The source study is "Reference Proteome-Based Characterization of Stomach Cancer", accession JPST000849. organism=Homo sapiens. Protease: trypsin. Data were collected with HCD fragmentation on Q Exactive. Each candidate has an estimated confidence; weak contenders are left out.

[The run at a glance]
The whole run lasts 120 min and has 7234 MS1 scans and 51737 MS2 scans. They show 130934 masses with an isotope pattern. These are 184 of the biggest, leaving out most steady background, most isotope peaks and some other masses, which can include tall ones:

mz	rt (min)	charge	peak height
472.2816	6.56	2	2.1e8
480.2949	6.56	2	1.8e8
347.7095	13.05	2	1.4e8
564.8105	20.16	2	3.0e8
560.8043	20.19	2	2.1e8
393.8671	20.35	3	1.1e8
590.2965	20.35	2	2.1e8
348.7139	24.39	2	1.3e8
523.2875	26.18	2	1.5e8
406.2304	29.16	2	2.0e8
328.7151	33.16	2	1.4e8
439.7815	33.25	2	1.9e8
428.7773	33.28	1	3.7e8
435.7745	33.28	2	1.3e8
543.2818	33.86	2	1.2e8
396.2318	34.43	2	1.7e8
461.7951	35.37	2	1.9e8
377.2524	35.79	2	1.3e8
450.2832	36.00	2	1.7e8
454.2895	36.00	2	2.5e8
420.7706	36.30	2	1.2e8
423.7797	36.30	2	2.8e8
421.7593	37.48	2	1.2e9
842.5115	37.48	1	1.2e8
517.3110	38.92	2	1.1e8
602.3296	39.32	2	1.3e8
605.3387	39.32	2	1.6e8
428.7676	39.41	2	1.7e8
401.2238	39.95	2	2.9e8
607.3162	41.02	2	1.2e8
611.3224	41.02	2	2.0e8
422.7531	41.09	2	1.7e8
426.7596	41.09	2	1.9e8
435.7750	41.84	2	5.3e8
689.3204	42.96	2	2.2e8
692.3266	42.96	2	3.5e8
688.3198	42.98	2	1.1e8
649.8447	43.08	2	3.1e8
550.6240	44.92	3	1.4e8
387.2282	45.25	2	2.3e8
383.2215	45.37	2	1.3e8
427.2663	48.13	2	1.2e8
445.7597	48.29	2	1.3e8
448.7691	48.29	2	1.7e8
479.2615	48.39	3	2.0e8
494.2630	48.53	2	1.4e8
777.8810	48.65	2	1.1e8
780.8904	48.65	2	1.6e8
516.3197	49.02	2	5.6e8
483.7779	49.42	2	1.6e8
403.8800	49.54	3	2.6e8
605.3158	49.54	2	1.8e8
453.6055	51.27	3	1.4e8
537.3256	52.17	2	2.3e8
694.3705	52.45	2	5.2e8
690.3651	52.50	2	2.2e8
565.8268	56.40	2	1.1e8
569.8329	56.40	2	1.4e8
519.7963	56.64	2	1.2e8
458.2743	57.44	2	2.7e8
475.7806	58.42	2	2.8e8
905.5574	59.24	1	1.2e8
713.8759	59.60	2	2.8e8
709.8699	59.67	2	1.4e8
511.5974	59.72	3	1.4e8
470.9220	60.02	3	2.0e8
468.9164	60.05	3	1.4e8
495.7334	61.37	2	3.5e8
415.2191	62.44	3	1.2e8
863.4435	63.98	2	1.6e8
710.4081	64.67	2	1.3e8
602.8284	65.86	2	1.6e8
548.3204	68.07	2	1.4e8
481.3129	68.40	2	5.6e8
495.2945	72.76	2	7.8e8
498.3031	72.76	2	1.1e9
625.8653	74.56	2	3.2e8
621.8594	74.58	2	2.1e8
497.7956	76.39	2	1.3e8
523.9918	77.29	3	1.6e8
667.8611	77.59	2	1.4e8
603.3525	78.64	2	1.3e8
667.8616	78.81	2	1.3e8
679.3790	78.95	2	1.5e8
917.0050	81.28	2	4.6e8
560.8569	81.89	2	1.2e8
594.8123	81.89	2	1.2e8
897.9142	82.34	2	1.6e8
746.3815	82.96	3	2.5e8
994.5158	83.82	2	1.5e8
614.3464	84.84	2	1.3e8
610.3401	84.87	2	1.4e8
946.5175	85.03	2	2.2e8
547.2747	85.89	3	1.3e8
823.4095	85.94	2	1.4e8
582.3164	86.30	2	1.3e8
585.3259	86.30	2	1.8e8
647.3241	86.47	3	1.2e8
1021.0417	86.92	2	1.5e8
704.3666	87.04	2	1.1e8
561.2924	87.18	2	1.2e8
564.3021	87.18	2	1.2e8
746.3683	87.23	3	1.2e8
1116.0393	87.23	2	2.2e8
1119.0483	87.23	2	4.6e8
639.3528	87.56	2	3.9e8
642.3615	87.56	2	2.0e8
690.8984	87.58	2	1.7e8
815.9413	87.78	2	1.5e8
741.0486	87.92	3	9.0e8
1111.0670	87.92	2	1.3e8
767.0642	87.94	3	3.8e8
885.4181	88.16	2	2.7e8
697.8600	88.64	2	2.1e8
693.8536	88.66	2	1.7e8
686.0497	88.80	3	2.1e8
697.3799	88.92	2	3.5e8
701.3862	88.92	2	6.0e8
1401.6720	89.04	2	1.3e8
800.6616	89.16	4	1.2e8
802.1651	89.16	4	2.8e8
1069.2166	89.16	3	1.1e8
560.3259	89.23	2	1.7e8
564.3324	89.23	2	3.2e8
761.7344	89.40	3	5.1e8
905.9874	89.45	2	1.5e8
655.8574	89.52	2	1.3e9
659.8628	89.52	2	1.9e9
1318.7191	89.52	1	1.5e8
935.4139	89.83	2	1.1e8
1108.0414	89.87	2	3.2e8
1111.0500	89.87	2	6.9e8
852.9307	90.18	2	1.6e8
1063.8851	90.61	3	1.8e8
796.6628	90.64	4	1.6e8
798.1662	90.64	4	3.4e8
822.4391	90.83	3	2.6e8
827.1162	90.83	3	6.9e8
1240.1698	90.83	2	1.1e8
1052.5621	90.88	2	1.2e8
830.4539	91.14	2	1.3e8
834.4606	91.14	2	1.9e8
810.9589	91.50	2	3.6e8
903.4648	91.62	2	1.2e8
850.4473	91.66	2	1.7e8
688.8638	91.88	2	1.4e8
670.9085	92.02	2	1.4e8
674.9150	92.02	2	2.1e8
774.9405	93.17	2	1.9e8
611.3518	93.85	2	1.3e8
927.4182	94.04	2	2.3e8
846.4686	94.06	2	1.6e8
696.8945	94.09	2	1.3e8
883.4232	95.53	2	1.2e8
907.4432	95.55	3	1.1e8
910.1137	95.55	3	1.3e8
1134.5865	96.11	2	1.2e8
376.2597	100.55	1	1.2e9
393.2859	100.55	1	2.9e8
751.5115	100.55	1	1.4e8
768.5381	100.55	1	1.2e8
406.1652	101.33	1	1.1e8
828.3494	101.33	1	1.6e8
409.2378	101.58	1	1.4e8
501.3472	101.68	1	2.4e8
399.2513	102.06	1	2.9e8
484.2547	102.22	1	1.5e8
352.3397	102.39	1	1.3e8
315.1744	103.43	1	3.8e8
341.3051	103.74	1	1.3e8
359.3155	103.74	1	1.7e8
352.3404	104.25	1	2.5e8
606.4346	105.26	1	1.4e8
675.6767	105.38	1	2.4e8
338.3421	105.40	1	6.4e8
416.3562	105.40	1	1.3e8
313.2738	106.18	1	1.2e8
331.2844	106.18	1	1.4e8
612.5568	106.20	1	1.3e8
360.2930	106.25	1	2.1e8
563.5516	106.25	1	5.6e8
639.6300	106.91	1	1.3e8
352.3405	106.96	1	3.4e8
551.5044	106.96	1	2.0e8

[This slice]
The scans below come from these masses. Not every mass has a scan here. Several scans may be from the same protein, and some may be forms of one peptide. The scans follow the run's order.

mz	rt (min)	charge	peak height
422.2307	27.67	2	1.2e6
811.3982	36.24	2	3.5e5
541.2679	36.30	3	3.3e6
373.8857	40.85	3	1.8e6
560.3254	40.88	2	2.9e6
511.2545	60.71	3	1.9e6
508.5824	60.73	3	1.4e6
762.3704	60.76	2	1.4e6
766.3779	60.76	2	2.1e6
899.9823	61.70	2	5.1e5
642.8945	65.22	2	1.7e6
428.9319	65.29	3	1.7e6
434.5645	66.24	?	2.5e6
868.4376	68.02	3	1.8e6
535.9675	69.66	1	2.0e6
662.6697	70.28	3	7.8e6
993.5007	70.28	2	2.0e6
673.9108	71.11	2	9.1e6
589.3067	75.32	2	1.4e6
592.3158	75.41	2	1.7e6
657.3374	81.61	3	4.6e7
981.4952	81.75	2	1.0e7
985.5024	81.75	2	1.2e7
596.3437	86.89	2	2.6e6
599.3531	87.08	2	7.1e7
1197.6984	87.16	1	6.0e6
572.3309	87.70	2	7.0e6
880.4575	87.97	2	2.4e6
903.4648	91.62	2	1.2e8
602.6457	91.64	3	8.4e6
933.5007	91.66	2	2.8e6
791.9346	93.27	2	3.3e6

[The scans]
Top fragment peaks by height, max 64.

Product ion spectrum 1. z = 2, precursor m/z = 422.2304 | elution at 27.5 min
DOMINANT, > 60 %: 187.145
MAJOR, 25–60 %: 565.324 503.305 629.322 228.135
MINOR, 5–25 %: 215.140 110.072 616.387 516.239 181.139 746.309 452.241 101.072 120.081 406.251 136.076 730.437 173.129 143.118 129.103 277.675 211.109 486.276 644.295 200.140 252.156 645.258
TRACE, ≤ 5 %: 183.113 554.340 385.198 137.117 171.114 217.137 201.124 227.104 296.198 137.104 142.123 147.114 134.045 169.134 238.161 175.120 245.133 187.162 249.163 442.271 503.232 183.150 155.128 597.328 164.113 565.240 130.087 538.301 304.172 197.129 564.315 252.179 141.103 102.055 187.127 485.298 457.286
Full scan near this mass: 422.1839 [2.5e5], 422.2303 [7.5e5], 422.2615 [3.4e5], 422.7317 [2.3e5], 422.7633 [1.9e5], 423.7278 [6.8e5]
Peak labels: 181.139 y1 +R(+6), 238.161 y2 +G, 385.198 y3 +M(ox), 516.239 y4 +M, 629.322 y5 +L, 215.140 b2 +TI, 164.113 y1-NH3, 452.241 y4-CH4SO, 565.324 y5-CH4SO, 197.129 b2-H2O, 187.145 a2
Call: TILMM(ox)GR(+6) - 98%

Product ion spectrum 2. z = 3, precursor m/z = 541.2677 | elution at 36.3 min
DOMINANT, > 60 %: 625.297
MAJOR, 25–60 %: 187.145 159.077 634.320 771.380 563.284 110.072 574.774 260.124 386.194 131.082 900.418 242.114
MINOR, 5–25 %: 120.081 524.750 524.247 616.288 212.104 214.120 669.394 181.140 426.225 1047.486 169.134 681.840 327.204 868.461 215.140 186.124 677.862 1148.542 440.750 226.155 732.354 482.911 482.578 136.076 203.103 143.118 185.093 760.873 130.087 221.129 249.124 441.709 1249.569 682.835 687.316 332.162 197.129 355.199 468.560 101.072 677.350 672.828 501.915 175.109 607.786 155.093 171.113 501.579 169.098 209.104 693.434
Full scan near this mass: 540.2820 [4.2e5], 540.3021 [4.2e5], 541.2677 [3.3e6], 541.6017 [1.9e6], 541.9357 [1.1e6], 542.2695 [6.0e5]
Peak labels: 181.140 y1 +R(+6), 426.225 y3 +NM, 563.284 y4 +H, 634.320 y5 +A, 771.380 y6 +H, 386.194 y6(2+), 900.418 y7 +E, 1047.486 y8 +F, 524.247 y8(2+), 1148.542 y9 +T, 574.774 y9(2+), 1249.569 y10 +T, 625.297 y10(2+), 681.840 y11(2+) +I, 732.354 y12(2+) +T, 760.873 y13(2+) +G, 159.077 b2 +TG, 260.124 b3 +T, 441.709 y7-H2O(2+), 616.288 y10-H2O(2+), 672.828 y11-H2O(2+), 242.114 b3-H2O, 355.199 b4-H2O, 131.082 a2, 175.109 internal TT-CO, 185.093 internal TT-H2O, 187.145 internal TI-CO, 197.129 internal TI-H2O, 203.103 internal TT, 209.104 internal HA, 215.140 internal TI, 221.129 internal TF-CO, 249.124 internal TF, 110.072 immonium H, 120.081 immonium F, 524.750 y8(2+) M+1
Call: TGTITTFEHAHNMR(+6) - 99%

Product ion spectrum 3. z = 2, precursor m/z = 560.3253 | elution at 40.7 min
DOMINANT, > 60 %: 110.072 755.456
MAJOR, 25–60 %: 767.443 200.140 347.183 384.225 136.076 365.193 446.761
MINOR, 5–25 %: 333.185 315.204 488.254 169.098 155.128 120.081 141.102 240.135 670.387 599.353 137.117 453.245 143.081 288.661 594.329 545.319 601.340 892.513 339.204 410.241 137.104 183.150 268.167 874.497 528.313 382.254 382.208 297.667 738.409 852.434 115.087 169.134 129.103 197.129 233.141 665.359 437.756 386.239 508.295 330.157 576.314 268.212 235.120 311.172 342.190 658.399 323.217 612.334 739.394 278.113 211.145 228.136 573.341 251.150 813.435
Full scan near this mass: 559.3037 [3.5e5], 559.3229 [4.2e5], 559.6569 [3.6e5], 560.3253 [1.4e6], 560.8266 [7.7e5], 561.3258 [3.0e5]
Peak labels: 155.128 y1 +K(+8), 268.212 y2 +I, 382.254 y3 +N, 545.319 y4 +Y, 658.399 y5 +I, 755.456 y6 +P, 892.513 y7 +H, 446.761 y7(2+), 228.136 b2 +NI, 365.193 b3 +H, 852.434 b7, 137.117 y1-H2O, 347.183 b3-H2O, 200.140 a2, 183.150 internal PI-CO, 211.145 internal PI, 235.120 internal HP, 251.150 internal IH, 278.113 internal YN, 488.254 internal PIYN, 601.340 internal PIYNI, 110.072 immonium H, 136.076 immonium Y
Call: NIHPIYNIK(+8) - 99%

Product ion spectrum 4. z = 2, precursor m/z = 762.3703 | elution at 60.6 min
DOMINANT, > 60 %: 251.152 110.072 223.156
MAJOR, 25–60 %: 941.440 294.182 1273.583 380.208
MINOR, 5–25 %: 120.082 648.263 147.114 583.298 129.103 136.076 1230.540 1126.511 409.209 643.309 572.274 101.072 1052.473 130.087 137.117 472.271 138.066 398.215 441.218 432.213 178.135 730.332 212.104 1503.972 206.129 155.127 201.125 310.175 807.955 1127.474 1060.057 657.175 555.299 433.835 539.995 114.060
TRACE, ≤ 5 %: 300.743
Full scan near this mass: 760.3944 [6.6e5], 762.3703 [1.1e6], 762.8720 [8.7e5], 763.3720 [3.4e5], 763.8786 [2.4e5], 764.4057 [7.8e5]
Peak labels: 147.114 y1 +K, 294.182 y2 +F, 409.209 y3 +D, 572.274 y4 +Y, 643.309 y5 +A, 730.332 y6 +S, 941.440 y8 +PN, 1126.511 y10 +GQ, 1273.583 y11 +F, 251.152 b2 +HL, 398.215 b3 +F, 583.298 b5 +GQ, 441.218 b8(2+) +PNS, 1230.540 b11 +AYD, 129.103 y1-H2O, 130.087 y1-NH3, 1052.473 y9-NH3, 380.208 b3-H2O, 432.213 b8-H2O(2+), 223.156 a2, 212.104 internal PN, 648.263 internal PNSAYD, 101.072 immonium Q, 110.072 immonium H, 120.082 immonium F, 136.076 immonium Y
Call: HLFGQPNSAYDFK - 99%

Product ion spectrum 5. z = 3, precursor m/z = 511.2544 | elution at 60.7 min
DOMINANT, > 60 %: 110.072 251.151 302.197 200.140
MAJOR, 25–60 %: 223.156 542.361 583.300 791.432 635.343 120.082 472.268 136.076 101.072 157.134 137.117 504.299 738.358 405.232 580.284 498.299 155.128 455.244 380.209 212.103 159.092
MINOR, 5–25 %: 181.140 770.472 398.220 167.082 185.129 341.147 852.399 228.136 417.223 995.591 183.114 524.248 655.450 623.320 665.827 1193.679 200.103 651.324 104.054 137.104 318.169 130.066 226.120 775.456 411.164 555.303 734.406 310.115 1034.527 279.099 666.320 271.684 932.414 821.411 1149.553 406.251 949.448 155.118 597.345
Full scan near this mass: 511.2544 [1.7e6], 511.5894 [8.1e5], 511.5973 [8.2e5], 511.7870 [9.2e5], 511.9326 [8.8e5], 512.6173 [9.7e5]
Compared with scan 4, this peptide measures about 8.02 Da heavier. The peaks in common include that scan's b2, b3 and b5. Shifted by that mass: that scan's y1 to 155.128, y2 to 302.197, y3 to 417.223, y4 to 580.284, y5 to 651.324.
Peak labels: 155.128 y1 +K(+8), 302.197 y2 +F, 417.223 y3 +D, 580.284 y4 +Y, 651.324 y5 +A, 738.358 y6 +S, 852.399 y7 +N, 949.448 y8 +P, 251.151 b2 +HL, 398.220 b3 +F, 455.244 b4 +G, 583.300 b5 +Q, 137.117 y1-H2O, 380.209 b3-H2O, 223.156 a2, 555.303 a5, 212.103 internal PN, 226.120 internal QP, 279.099 internal YD, 101.072 immonium Q, 110.072 immonium H, 120.082 immonium F, 136.076 immonium Y
Call: HLFGQPNSAYDFK(+8) - 99%

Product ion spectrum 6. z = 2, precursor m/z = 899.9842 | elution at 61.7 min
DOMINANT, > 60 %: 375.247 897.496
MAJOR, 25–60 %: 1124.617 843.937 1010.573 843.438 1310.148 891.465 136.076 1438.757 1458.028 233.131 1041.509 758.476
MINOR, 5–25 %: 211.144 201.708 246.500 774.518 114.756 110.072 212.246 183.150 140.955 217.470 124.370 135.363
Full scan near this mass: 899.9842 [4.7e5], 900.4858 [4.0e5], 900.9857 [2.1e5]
Peak labels: 375.247 y3 +PPR(+6), 897.496 y9, 1010.573 y10 +I, 1124.617 y11 +N, 843.438 y16(2+), 211.144 b2 +IP, 183.150 a2, 891.465 precursor-NH3(2+), 110.072 immonium H, 136.076 immonium Y, 843.937 y16(2+) M+1
Call: IPYSDVNIGTGVAHPPR(+6) - 90%

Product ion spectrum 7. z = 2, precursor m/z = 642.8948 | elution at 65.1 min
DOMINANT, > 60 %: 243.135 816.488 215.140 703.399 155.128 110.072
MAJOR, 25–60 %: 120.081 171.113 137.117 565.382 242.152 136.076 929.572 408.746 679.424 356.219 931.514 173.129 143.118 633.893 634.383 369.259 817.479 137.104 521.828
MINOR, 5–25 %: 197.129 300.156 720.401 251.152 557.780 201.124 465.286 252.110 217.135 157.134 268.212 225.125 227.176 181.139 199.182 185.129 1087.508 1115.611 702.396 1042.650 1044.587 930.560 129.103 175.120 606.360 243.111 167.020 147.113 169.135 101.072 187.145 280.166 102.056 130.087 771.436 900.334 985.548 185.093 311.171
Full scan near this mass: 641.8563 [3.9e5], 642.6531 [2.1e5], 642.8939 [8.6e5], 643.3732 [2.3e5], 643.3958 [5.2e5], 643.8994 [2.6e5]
Peak labels: 155.128 y1 +K(+8), 268.212 y2 +L, 369.259 y3 +T, 565.382 y5 +PV, 679.424 y6 +N, 816.488 y7 +H, 408.746 y7(2+), 929.572 y8 +L, 465.286 y8(2+), 1042.650 y9 +I, 521.828 y9(2+), 243.135 b2 +EL, 356.219 b3 +I, 606.360 b5 +LH, 720.401 b6 +N, 137.117 y1-H2O, 225.125 b2-H2O, 702.396 b6-H2O, 102.056 a1, 215.140 a2, 633.893 precursor-H2O(2+), 634.383 precursor-NH3(2+), 169.135 internal PV-CO, 173.129 internal VT-CO, 197.129 internal PV, 199.182 internal LI-CO, 201.124 internal VT, 227.176 internal LI, 251.152 internal LH, 252.110 internal HN, 311.171 internal NPV, 110.072 immonium H
Call: ELILHNPVTLK(+8) - 99%

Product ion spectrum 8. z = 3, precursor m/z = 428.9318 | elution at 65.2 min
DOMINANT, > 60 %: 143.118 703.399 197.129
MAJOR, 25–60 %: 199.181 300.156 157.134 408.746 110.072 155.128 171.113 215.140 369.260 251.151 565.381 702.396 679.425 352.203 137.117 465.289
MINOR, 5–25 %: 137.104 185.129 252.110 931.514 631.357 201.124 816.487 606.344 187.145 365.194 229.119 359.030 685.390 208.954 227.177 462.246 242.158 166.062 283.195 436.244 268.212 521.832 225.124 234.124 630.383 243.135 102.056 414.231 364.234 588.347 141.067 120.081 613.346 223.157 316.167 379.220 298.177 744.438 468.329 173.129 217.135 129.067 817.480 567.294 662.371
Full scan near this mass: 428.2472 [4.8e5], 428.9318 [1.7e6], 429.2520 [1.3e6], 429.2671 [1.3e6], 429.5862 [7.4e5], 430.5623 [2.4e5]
Same neutral mass as scan 7, in a different charge state and at about the same time. Recurring here: scan 7's y2, y3, y5, y6, y7, y7(2+), y8(2+) and y9(2+).
Peak labels: 155.128 y1 +K(+8), 268.212 y2 +L, 369.260 y3 +T, 468.329 y4 +V, 565.381 y5 +P, 283.195 y5(2+), 679.425 y6 +N, 816.487 y7 +H, 408.746 y7(2+), 465.289 y8(2+) +L, 521.832 y9(2+) +I, 243.135 b2 +EL, 137.117 y1-H2O, 225.124 b2-H2O, 588.347 b5-H2O, 702.396 b6-H2O, 102.056 a1, 215.140 a2, 298.177 internal PVT, 364.234 internal ILH, 365.194 internal LHN, 462.246 internal LHNP, 110.072 immonium H
Call: ELILHNPVTLK(+8) - 99%

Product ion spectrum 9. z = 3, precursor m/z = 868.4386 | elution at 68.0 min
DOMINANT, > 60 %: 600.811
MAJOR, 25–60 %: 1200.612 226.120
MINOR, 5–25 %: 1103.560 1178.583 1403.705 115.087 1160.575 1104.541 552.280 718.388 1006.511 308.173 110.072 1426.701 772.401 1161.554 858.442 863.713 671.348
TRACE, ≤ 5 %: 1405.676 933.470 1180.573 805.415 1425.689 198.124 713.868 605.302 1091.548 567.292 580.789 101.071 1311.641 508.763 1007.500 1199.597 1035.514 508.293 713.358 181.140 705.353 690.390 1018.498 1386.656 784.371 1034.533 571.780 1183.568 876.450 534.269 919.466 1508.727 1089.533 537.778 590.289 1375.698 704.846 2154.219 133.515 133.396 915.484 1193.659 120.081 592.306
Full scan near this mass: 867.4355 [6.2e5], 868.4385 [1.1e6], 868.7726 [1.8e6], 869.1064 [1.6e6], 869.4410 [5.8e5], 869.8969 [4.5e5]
Peak labels: 181.140 y1 +R(+6), 508.293 y4 +AQQ, 671.348 y5 +Y, 772.401 y6 +T, 919.466 y7 +F, 1006.511 y8 +S, 1103.560 y9 +P, 552.280 y9(2+), 1200.612 y10 +P, 600.811 y10(2+), 713.358 y12(2+) +PQ, 1035.514 y20(2+), 308.173 b3 +LGH, 534.269 b5 +PE, 605.302 b6 +A, 718.388 b7 +L, 805.415 b8 +S, 876.450 b9 +A, 933.470 b10 +G, 1034.533 b11 +T, 1091.548 b12 +G, 1178.583 b13 +S, 1403.705 b15 +PQ, 1183.568 y10-NH3, 592.306 y10-NH3(2+), 1311.641 y11-NH3, 704.846 y12-NH3(2+), 858.442 b9-H2O, 915.484 b10-H2O, 508.763 b11-H2O(2+), 1160.575 b13-H2O, 580.789 b13-H2O(2+), 1386.656 b15-NH3, 690.390 a7, 1375.698 a15, 198.124 internal PQ-CO, 226.120 internal PQ, 101.071 immonium Q, 110.072 immonium H, 120.081 immonium F, 705.353 y12-NH3(2+) M+1
Call: LGHPEALSAGTGSPQPPSFTYAQQR(+6) - 99%

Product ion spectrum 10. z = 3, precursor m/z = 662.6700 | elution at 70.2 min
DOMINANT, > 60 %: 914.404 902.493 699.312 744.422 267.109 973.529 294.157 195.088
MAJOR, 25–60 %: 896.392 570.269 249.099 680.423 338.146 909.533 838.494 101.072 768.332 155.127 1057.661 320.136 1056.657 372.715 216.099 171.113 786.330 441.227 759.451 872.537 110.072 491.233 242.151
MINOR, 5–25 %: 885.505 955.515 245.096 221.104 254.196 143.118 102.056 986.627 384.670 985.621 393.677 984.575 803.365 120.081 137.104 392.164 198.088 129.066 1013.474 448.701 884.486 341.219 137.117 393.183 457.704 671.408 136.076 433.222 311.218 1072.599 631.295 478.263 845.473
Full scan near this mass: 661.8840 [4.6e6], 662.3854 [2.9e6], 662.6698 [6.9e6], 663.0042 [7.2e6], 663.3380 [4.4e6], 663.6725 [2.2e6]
Peak labels: 155.127 y1 +K(+8), 254.196 y2 +V, 744.422 y6, 372.715 y6(2+), 845.473 y7 +T, 902.493 y8 +G, 973.529 y9 +A, 1072.599 y10 +V, 195.088 b2 +GH, 294.157 b3 +V, 441.227 b4 +F, 570.269 b5 +E, 699.312 b6 +E, 393.677 b7(2+) +S, 914.404 b8 +Q, 457.704 b8(2+), 1013.474 b9 +V, 137.117 y1-H2O, 680.423 y6-CH4SO, 838.494 y8-CH4SO, 884.486 y8-H2O, 909.533 y9-CH4SO, 955.515 y9-H2O, 478.263 y9-H2O(2+), 768.332 b7-H2O, 384.670 b7-H2O(2+), 896.392 b8-H2O, 448.701 b8-H2O(2+), 129.066 internal AG, 143.118 internal VA-CO, 171.113 internal VA, 198.088 internal SQ-H2O, 216.099 internal SQ, 245.096 internal PM(ox), 392.164 internal PM(ox)F, 491.233 internal PM(ox)FV, 101.072 immonium Q, 102.056 immonium E, 110.072 immonium H, 120.081 immonium F
Call: GHVFEESQVAGTPM(ox)FVVK(+8) - 99%

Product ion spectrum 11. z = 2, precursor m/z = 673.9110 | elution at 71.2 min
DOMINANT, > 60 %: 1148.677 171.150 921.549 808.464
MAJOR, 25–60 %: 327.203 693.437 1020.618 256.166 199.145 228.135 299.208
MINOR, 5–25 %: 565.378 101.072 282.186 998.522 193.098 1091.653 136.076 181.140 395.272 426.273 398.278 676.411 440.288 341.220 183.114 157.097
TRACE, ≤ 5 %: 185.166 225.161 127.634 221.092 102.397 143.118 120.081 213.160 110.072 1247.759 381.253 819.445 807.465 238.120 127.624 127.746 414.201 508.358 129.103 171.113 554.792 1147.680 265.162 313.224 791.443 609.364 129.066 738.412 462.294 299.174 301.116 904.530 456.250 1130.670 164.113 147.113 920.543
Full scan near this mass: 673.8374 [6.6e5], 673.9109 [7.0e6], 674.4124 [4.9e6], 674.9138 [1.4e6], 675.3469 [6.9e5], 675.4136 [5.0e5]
Peak labels: 181.140 y1 +R(+6), 282.186 y2 +T, 395.272 y3 +I, 508.358 y4 +L, 565.378 y5 +G, 693.437 y6 +Q, 808.464 y7 +D, 921.549 y8 +I, 1020.618 y9 +V, 1091.653 y10 +A, 1148.677 y11 +G, 199.145 b2 +VV, 256.166 b3 +G, 327.203 b4 +A, 426.273 b5 +V, 164.113 y1-NH3, 265.162 y2-NH3, 676.411 y6-NH3, 791.443 y7-NH3, 904.530 y8-NH3, 1130.670 y11-H2O, 171.150 a2, 299.208 a4, 398.278 a5, 129.066 internal GA, 129.103 internal VG-CO, 143.118 internal AV-CO, 157.097 internal VG, 171.113 internal AV, 185.166 internal VI-CO, 213.160 internal VI, 228.135 internal VGA, 299.174 internal QGL, 301.116 internal DQG, 341.220 internal GAVI, 414.201 internal IDQG, 456.250 internal VIDQ, 101.072 immonium Q
Call: VVGAVIDQGLITR(+6) - 99%

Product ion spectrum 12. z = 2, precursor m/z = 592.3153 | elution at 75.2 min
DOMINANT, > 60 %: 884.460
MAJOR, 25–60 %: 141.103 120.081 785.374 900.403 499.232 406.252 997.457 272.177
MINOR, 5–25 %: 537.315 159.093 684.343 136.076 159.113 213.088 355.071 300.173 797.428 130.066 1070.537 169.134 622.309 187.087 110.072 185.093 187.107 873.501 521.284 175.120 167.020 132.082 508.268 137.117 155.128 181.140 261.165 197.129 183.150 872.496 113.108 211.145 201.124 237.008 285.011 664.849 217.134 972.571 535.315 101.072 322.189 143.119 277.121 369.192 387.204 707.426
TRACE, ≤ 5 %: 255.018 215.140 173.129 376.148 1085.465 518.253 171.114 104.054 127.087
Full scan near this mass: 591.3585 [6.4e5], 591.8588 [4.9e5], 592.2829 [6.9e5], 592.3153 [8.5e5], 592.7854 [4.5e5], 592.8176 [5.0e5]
Peak labels: 181.140 y1 +R(+6), 406.252 y4 +AGP, 521.284 y5 +D, 684.343 y6 +Y, 797.428 y7 +L, 884.460 y8 +S, 1070.537 y9 +W, 300.173 b2 +IW, 387.204 b3 +S, 261.165 y2-NH3, 369.192 b3-H2O, 272.177 a2, 136.076 immonium Y, 159.093 immonium W
Call: IWSLYDAGPR(+6) - 99%

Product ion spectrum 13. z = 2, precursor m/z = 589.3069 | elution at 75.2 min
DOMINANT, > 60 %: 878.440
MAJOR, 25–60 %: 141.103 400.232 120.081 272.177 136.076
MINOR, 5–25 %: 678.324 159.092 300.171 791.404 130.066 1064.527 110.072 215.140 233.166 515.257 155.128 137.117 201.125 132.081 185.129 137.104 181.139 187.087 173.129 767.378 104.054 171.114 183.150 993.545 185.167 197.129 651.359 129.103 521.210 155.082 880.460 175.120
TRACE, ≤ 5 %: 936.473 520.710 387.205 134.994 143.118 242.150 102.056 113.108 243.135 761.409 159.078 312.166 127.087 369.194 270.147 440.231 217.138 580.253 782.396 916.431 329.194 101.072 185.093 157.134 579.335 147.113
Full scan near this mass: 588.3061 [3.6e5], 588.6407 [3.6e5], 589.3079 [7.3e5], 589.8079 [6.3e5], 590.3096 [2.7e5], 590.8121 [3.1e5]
Relative to scan 12, the neutral mass is about 6.02 Da lighter. Recurring here: scan 12's b2 and b3. Moved by the same mass: scan 12's y1 to 175.120, y4 to 400.232, y5 to 515.257, y6 to 678.324, y7 to 791.404.
Peak labels: 175.120 y1 +R, 272.177 y2 +P, 329.194 y3 +G, 400.232 y4 +A, 515.257 y5 +D, 678.324 y6 +Y, 791.404 y7 +L, 878.440 y8 +S, 1064.527 y9 +W, 300.171 b2 +IW, 387.205 b3 +S, 312.166 y3-NH3, 369.194 b3-H2O, 127.087 internal GP-CO, 155.082 internal GP, 173.129 internal SL-CO, 201.125 internal SL, 136.076 immonium Y, 159.092 immonium W
Call: IWSLYDAGPR - 99%

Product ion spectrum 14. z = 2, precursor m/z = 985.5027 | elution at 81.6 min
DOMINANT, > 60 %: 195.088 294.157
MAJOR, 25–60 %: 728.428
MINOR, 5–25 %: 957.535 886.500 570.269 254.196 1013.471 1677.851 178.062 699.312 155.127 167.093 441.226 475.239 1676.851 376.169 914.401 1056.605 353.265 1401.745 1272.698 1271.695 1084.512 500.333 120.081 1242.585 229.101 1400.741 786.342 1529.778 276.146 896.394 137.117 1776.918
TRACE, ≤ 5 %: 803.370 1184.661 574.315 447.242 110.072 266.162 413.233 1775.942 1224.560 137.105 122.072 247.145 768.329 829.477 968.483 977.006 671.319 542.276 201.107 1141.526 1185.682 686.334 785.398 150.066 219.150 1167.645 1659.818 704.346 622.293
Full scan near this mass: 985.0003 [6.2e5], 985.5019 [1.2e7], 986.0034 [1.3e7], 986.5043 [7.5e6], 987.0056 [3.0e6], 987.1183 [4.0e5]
Against scan 10, this peptide measures about 16.00 Da lighter. Shared peaks include scan 10's b3, b4, b5, b6, b8, b9, y1 and y2. Shifted by that mass: that scan's y6 to 728.428, y7 to 829.477, y8 to 886.500, y9 to 957.535, y10 to 1056.605.
Peak labels: 155.127 y1 +K(+8), 254.196 y2 +V, 353.265 y3 +V, 500.333 y4 +F, 728.428 y6 +PM, 829.477 y7 +T, 886.500 y8 +G, 957.535 y9 +A, 1056.605 y10 +V, 1184.661 y11 +Q, 1271.695 y12 +S, 1400.741 y13 +E, 1529.778 y14 +E, 1676.851 y15 +F, 195.088 b2 +GH, 294.157 b3 +V, 441.226 b4 +F, 570.269 b5 +E, 699.312 b6 +E, 786.342 b7 +S, 914.401 b8 +Q, 1013.471 b9 +V, 1084.512 b10 +A, 1141.526 b11 +G, 1242.585 b12 +T, 137.117 y1-H2O, 1167.645 y11-NH3, 1659.818 y15-NH3, 276.146 b3-H2O, 768.329 b7-H2O, 896.394 b8-H2O, 1224.560 b12-H2O, 167.093 a2, 266.162 a3, 413.233 a4, 542.276 a5, 671.319 a6, 201.107 internal PM-CO, 219.150 internal VF-CO, 229.101 internal PM, 247.145 internal VF, 376.169 internal PMF, 475.239 internal PMFV, 110.072 immonium H, 120.081 immonium F, 1272.698 y12 M+1, 1401.745 y13 M+1, 1677.851 y15 M+1
Call: GHVFEESQVAGTPMFVVK(+8) - 99%

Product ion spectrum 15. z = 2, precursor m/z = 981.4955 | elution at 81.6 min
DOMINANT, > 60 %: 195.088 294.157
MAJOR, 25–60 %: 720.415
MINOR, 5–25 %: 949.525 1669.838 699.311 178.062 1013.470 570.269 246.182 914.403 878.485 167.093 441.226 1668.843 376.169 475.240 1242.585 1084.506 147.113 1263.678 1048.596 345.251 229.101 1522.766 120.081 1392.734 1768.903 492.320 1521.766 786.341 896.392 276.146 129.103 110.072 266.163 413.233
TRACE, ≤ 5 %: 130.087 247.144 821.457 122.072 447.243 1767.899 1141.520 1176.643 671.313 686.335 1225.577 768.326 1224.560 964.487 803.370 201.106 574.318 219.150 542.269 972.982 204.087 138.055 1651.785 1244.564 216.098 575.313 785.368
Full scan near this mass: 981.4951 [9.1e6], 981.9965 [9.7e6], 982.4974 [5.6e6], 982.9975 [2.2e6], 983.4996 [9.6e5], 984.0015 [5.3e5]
Compared with scan 14, the neutral mass is about 8.01 Da lighter. Recurring here: scan 14's b5, b6, b7, b8, b9, b10, b11 and b12. Moved by the same mass: scan 14's y1 to 147.113, y2 to 246.182, y3 to 345.251, y4 to 492.320, y6 to 720.415.
Peak labels: 147.113 y1 +K, 246.182 y2 +V, 345.251 y3 +V, 492.320 y4 +F, 720.415 y6 +PM, 821.457 y7 +T, 878.485 y8 +G, 949.525 y9 +A, 1048.596 y10 +V, 1176.643 y11 +Q, 1263.678 y12 +S, 1392.734 y13 +E, 1521.766 y14 +E, 1668.843 y15 +F, 1767.899 y16 +V, 195.088 b2 +GH, 294.157 b3 +V, 441.226 b4 +F, 570.269 b5 +E, 699.311 b6 +E, 786.341 b7 +S, 914.403 b8 +Q, 1013.470 b9 +V, 1084.506 b10 +A, 1141.520 b11 +G, 1242.585 b12 +T, 129.103 y1-H2O, 130.087 y1-NH3, 276.146 b3-H2O, 768.326 b7-H2O, 896.392 b8-H2O, 1224.560 b12-H2O, 167.093 a2, 266.163 a3, 413.233 a4, 671.313 a6, 972.982 precursor-NH3(2+), 201.106 internal PM-CO, 216.098 internal SQ, 219.150 internal VF-CO, 229.101 internal PM, 247.144 internal VF, 376.169 internal PMF, 475.240 internal PMFV, 110.072 immonium H, 120.081 immonium F, 1522.766 y14 M+1, 1669.838 y15 M+1, 1768.903 y16 M+1
Call: GHVFEESQVAGTPMFVVK - 99%

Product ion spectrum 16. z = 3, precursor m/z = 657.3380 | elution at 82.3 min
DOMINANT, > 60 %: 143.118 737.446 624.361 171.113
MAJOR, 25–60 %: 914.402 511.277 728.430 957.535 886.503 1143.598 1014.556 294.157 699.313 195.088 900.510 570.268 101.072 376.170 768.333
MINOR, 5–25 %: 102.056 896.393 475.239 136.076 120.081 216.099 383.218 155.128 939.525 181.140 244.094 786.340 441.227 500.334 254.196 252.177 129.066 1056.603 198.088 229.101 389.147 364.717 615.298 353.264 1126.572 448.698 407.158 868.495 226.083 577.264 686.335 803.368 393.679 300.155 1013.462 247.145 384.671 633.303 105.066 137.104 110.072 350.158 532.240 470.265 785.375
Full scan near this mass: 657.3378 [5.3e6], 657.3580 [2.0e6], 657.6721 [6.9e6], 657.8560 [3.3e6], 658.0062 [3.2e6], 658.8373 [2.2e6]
Same neutral mass as scan 14, at another charge. Shared peaks include that scan's y1, y2, y3, y4, y6, y8, y9 and y10.
Peak labels: 155.128 y1 +K(+8), 254.196 y2 +V, 353.264 y3 +V, 500.334 y4 +F, 728.430 y6 +PM, 364.717 y6(2+), 886.503 y8 +GT, 957.535 y9 +A, 1056.603 y10 +V, 195.088 b2 +GH, 294.157 b3 +V, 441.227 b4 +F, 570.268 b5 +E, 699.313 b6 +E, 350.158 b6(2+), 786.340 b7 +S, 393.679 b7(2+), 914.402 b8 +Q, 1013.462 b9 +V, 868.495 y8-H2O, 939.525 y9-H2O, 470.265 y9-H2O(2+), 768.333 b7-H2O, 384.671 b7-H2O(2+), 896.393 b8-H2O, 448.698 b8-H2O(2+), 129.066 internal AG, 143.118 internal VA-CO, 171.113 internal VA, 198.088 internal SQ-H2O, 216.099 internal SQ, 229.101 internal PM, 247.145 internal VF, 376.170 internal PMF, 475.239 internal PMFV, 101.072 immonium Q, 102.056 immonium E, 110.072 immonium H, 120.081 immonium F
Call: GHVFEESQVAGTPMFVVK(+8) - 99%

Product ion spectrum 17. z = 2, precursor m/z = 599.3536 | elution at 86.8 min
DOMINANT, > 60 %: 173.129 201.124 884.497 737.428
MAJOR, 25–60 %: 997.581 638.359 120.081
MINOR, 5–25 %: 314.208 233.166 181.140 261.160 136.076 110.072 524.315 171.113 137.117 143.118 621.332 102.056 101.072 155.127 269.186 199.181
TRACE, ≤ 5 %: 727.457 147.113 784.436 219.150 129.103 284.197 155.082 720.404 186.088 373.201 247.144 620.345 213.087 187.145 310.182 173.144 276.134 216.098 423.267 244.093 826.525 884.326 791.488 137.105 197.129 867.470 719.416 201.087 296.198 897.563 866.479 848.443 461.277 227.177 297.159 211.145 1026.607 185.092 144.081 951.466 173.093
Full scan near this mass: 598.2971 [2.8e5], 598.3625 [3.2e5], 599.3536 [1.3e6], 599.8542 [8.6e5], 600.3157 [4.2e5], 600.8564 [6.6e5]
Peak labels: 181.140 y1 +R(+6), 310.182 y2 +E, 423.267 y3 +L, 524.315 y4 +T, 638.359 y5 +N, 737.428 y6 +V, 884.497 y7 +F, 997.581 y8 +L, 201.124 b2 +SL, 314.208 b3 +L, 461.277 b4 +F, 620.345 y5-H2O, 621.332 y5-NH3, 719.416 y6-H2O, 720.404 y6-NH3, 866.479 y7-H2O, 867.470 y7-NH3, 296.198 b3-H2O, 173.129 a2, 199.181 internal LL-CO, 216.098 internal NT, 219.150 internal FV-CO, 227.177 internal LL, 233.166 internal LF-CO, 247.144 internal FV, 261.160 internal LF, 102.056 immonium E, 120.081 immonium F
Call: SLLFVNTLER(+6) - 99%

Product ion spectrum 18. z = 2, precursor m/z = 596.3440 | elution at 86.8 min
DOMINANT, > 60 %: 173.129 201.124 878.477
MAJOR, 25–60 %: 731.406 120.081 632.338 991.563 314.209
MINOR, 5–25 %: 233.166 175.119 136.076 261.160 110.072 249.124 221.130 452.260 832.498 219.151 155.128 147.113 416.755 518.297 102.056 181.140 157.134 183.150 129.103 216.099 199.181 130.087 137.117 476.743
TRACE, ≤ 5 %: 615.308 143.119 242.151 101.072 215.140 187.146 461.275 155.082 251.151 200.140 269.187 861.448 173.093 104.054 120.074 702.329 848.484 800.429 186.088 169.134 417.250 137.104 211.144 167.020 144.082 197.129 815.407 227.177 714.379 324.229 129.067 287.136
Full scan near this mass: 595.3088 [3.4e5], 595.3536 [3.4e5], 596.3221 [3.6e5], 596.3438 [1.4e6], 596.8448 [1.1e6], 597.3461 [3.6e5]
Against scan 17, this peptide measures about 6.02 Da lighter. The peaks in common include scan 17's b2, b3 and b4. Shifted by that mass: that scan's y1 to 175.119, y3 to 417.250, y4 to 518.297, y5 to 632.338, y6 to 731.406.
Peak labels: 175.119 y1 +R, 417.250 y3 +LE, 518.297 y4 +T, 632.338 y5 +N, 731.406 y6 +V, 878.477 y7 +F, 991.563 y8 +L, 201.124 b2 +SL, 314.209 b3 +L, 461.275 b4 +F, 287.136 y2-NH3, 615.308 y5-NH3, 714.379 y6-NH3, 861.448 y7-NH3, 173.129 a2, 187.146 internal TL-CO, 197.129 internal TL-H2O, 199.181 internal LL-CO, 215.140 internal TL, 216.099 internal NT, 227.177 internal LL, 233.166 internal LF-CO, 261.160 internal LF, 102.056 immonium E, 120.081 immonium F
Call: SLLFVNTLER - 99%

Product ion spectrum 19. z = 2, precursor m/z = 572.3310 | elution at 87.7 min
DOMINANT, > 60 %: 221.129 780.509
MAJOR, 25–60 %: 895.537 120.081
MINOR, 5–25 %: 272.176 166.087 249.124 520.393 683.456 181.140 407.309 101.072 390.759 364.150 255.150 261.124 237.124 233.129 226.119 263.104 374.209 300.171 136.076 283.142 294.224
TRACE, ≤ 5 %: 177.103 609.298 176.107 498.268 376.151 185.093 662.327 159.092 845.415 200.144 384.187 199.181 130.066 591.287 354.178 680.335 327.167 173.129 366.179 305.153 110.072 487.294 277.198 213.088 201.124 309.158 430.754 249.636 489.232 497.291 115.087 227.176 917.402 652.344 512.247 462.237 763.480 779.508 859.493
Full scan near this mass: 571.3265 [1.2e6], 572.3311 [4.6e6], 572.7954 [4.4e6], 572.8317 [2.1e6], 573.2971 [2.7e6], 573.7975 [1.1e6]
Peak labels: 181.140 y1 +R(+6), 294.224 y2 +I, 407.309 y3 +I, 520.393 y4 +I, 683.456 y5 +Y, 780.509 y6 +P, 390.759 y6(2+), 895.537 y7 +D, 249.124 b2 +TF, 364.150 b3 +D, 277.198 y2-NH3, 763.480 y6-NH3, 221.129 a2, 185.093 internal DP-CO, 199.181 internal II-CO, 213.088 internal DP, 227.176 internal II, 233.129 internal PY-CO, 261.124 internal PY, 263.104 internal FD, 374.209 internal PYI, 376.151 internal DPY, 487.294 internal PYII, 489.232 internal DPYI, 120.081 immonium F, 136.076 immonium Y
Call: TFDPYIIIR(+6) - 99%

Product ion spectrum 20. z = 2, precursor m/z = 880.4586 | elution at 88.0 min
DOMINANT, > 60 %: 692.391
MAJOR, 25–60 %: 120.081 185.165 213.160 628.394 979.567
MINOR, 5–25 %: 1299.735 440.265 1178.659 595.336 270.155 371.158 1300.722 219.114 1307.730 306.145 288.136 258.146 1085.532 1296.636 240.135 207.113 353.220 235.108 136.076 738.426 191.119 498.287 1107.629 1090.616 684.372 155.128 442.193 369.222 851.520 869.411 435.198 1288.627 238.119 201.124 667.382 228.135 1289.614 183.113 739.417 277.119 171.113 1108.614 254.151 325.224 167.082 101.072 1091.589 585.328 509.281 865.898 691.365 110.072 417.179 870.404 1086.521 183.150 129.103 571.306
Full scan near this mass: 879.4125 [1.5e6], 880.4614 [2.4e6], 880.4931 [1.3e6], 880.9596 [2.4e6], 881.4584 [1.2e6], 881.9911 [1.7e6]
Peak labels: 155.128 y1 +K(+8), 270.155 y2 +D, 369.222 y3 +V, 440.265 y4 +A, 667.382 y6 +NI, 738.426 y7 +A, 851.520 y8 +L, 979.567 y10 +GA, 1107.629 y11 +Q, 1178.659 y12 +A, 1307.730 y13 +E, 219.114 b2 +FA, 306.145 b3 +S, 1090.616 y11-NH3, 288.136 b3-H2O, 435.198 b4-H2O, 191.119 a2, 101.072 immonium Q, 120.081 immonium F
Call: FASFEAQGALANIAVDK(+8) - 99%

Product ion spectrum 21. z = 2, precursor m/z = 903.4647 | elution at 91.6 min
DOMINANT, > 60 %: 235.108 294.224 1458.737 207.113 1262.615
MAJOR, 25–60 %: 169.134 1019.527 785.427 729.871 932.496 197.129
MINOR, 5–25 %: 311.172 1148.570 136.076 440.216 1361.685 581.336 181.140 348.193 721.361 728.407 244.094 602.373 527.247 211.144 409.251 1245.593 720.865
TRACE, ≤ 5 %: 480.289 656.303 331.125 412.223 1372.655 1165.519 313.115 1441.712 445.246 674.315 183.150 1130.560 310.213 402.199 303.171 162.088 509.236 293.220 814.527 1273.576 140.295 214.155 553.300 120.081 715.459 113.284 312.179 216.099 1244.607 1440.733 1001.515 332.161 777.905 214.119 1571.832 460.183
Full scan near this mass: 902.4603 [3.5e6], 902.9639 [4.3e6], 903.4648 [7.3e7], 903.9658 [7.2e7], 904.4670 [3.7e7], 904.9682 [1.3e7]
Peak labels: 181.140 y1 +R(+6), 294.224 y2 +L, 409.251 y3 +D, 480.289 y4 +A, 581.336 y5 +T, 728.407 y6 +F, 785.427 y7 +G, 932.496 y8 +F, 1019.527 y9 +S, 1148.570 y10 +E, 1262.615 y11 +N, 1361.685 y12 +V, 1458.737 y13 +P, 729.871 y13(2+), 1571.832 y14 +L, 235.108 b2 +AY, 348.193 b3 +L, 445.246 b4 +P, 1001.515 y9-H2O, 1130.560 y10-H2O, 1244.607 y11-H2O, 1245.593 y11-NH3, 1440.733 y13-H2O, 1441.712 y13-NH3, 720.865 y13-H2O(2+), 721.361 y13-NH3(2+), 777.905 y14-NH3(2+), 207.113 a2, 169.134 internal PV-CO, 183.150 internal LP-CO, 197.129 internal PV, 211.144 internal LP, 214.119 internal VN, 216.099 internal NE-CO, 244.094 internal NE, 310.213 internal LPV, 311.172 internal PVN, 313.115 internal NES-H2O, 331.125 internal NES, 440.216 internal PVNE, 527.247 internal PVNES, 674.315 internal PVNESF, 120.081 immonium F, 136.076 immonium Y
Call: AYLPVNESFGFTADLR(+6) - 99%

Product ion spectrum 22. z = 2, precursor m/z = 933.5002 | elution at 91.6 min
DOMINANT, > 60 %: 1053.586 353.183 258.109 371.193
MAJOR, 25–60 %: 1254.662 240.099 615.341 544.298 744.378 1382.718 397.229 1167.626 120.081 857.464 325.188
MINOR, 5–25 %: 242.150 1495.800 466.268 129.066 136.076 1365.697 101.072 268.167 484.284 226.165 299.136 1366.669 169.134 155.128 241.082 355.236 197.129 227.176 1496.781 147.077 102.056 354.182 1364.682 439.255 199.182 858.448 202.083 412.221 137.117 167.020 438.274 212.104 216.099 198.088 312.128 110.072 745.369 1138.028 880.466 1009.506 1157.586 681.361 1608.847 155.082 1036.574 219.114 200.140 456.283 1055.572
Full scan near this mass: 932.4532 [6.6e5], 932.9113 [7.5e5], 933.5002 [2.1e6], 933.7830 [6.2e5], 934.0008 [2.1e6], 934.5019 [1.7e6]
Peak labels: 155.128 y1 +K(+8), 226.165 y2 +A, 397.229 y4 +GN, 544.298 y5 +F, 615.341 y6 +A, 744.378 y7 +E, 857.464 y8 +L, 1053.586 y10 +PV, 1167.626 y11 +N, 1254.662 y12 +S, 1382.718 y13 +Q, 1495.800 y14 +L, 258.109 b2 +EQ, 371.193 b3 +L, 137.117 y1-H2O, 1365.697 y13-NH3, 240.099 b2-H2O, 241.082 b2-NH3, 353.183 b3-H2O, 466.268 b4-H2O, 681.361 b6-H2O, 102.056 a1, 169.134 internal PV-CO, 197.129 internal PV, 198.088 internal QS-H2O, 199.182 internal LL-CO, 202.083 internal SN, 212.104 internal NP, 216.099 internal QS, 219.114 internal AF, 227.176 internal LL, 242.150 internal QL, 299.136 internal SNP, 355.236 internal QLL, 439.255 internal PVLE, 101.072 immonium Q, 120.081 immonium F
Call: EQLLQSNPVLEAFGNAK(+8) - 99%

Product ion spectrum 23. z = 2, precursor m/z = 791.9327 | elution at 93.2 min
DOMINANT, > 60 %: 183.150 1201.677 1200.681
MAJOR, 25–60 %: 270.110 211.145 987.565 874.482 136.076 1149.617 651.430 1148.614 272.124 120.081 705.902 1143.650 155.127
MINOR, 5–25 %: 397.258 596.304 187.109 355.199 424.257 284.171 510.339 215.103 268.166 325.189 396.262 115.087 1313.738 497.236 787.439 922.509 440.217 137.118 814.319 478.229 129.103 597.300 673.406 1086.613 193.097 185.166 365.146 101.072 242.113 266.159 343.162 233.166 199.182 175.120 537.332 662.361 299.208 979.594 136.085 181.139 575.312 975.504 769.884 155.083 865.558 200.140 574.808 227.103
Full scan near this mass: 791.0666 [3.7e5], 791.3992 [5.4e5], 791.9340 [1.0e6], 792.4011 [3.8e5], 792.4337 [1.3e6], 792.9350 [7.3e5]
Peak labels: 155.127 y1 +K(+8), 284.171 y2 +E, 397.258 y3 +L, 510.339 y4 +L, 673.406 y5 +Y, 787.439 y6 +N, 874.482 y7 +S, 987.565 y8 +I, 1086.613 y9 +V, 1143.650 y10 +G, 1200.681 y11 +G, 1313.738 y12 +L, 705.902 y13(2+) +P, 270.110 b3 +GDP, 440.217 b5 +LG, 497.236 b6 +G, 596.304 b7 +V, 137.118 y1-H2O, 266.159 y2-H2O, 242.113 a3, 268.166 internal PLG, 325.189 internal PLGG, 365.146 internal SNY, 424.257 internal PLGGV, 478.229 internal ISNY, 136.076 immonium Y, 1201.677 y11 M+1
Call: GDPLGGVISNYLLEK(+8) - 99%

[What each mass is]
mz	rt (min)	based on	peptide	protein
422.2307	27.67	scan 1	TILMM(ox)GR(+6)	EEF2
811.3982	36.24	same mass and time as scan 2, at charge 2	TGTITTFEHAHNMR(+6)	EEF2
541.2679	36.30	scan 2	TGTITTFEHAHNMR(+6)	EEF2
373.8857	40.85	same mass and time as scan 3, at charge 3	NIHPIYNIK(+8)	KRR1
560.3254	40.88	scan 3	NIHPIYNIK(+8)	KRR1
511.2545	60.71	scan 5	HLFGQPNSAYDFK(+8)	SMC2
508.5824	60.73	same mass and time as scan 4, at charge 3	HLFGQPNSAYDFK	SMC2
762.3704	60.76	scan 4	HLFGQPNSAYDFK	SMC2
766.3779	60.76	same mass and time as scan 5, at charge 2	HLFGQPNSAYDFK(+8)	SMC2
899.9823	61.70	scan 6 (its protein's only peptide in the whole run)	IPYSDVNIGTGVAHPPR(+6)	MAN1B1 (rests on one peptide)
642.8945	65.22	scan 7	ELILHNPVTLK(+8)	DDX56
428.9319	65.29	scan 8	ELILHNPVTLK(+8)	DDX56
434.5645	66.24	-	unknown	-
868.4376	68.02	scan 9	LGHPEALSAGTGSPQPPSFTYAQQR(+6)	ZYX
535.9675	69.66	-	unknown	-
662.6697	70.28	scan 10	GHVFEESQVAGTPM(ox)FVVK(+8)	EEF2
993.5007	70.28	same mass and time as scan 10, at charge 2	GHVFEESQVAGTPM(ox)FVVK(+8)	EEF2
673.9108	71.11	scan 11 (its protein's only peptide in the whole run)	VVGAVIDQGLITR(+6)	C11orf98 (rests on one peptide)
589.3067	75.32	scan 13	IWSLYDAGPR	SPG21
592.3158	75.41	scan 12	IWSLYDAGPR(+6)	SPG21
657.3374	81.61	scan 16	GHVFEESQVAGTPMFVVK(+8)	EEF2
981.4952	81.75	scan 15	GHVFEESQVAGTPMFVVK	EEF2
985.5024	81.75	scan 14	GHVFEESQVAGTPMFVVK(+8)	EEF2
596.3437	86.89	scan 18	SLLFVNTLER	DDX56
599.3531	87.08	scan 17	SLLFVNTLER(+6)	DDX56
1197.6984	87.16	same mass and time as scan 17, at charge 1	SLLFVNTLER(+6)	DDX56
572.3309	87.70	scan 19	TFDPYIIIR(+6)	KRR1
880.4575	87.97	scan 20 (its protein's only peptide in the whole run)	FASFEAQGALANIAVDK(+8)	HLA-DRA (rests on one peptide)
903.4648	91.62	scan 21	AYLPVNESFGFTADLR(+6)	EEF2
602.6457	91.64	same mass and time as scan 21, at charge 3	AYLPVNESFGFTADLR(+6)	EEF2
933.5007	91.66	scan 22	EQLLQSNPVLEAFGNAK(+8)	MYO1B (or a close relative)
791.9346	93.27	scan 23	GDPLGGVISNYLLEK(+8)	MYO1B

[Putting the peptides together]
- Scans 1, 2, 10, 14, 15, 16 and 21: 4 peptides of Elongation factor 2 (EEF2, P13639). These scans cover residues 450-456, 482-495 and 768-801 of its 858 residues.
- Scans 3 and 19: 2 peptides of KRR1 small subunit processome component homolog (KRR1, Q13601). These scans cover residues 107-115 and 212-220 of its 381 residues.
- Scans 7, 8, 17 and 18: 2 peptides of Probable ATP-dependent RNA helicase DDX56 (DDX56, Q9NY93). These scans cover residues 209-219 and 261-270 of its 547 residues.
- Scans 22 and 23: 2 peptides of Unconventional myosin-Ib (MYO1B, O43795). These scans cover residues 140-156 and 178-192 of its 1136 residues. 1 of the peptides could also come from a close relative.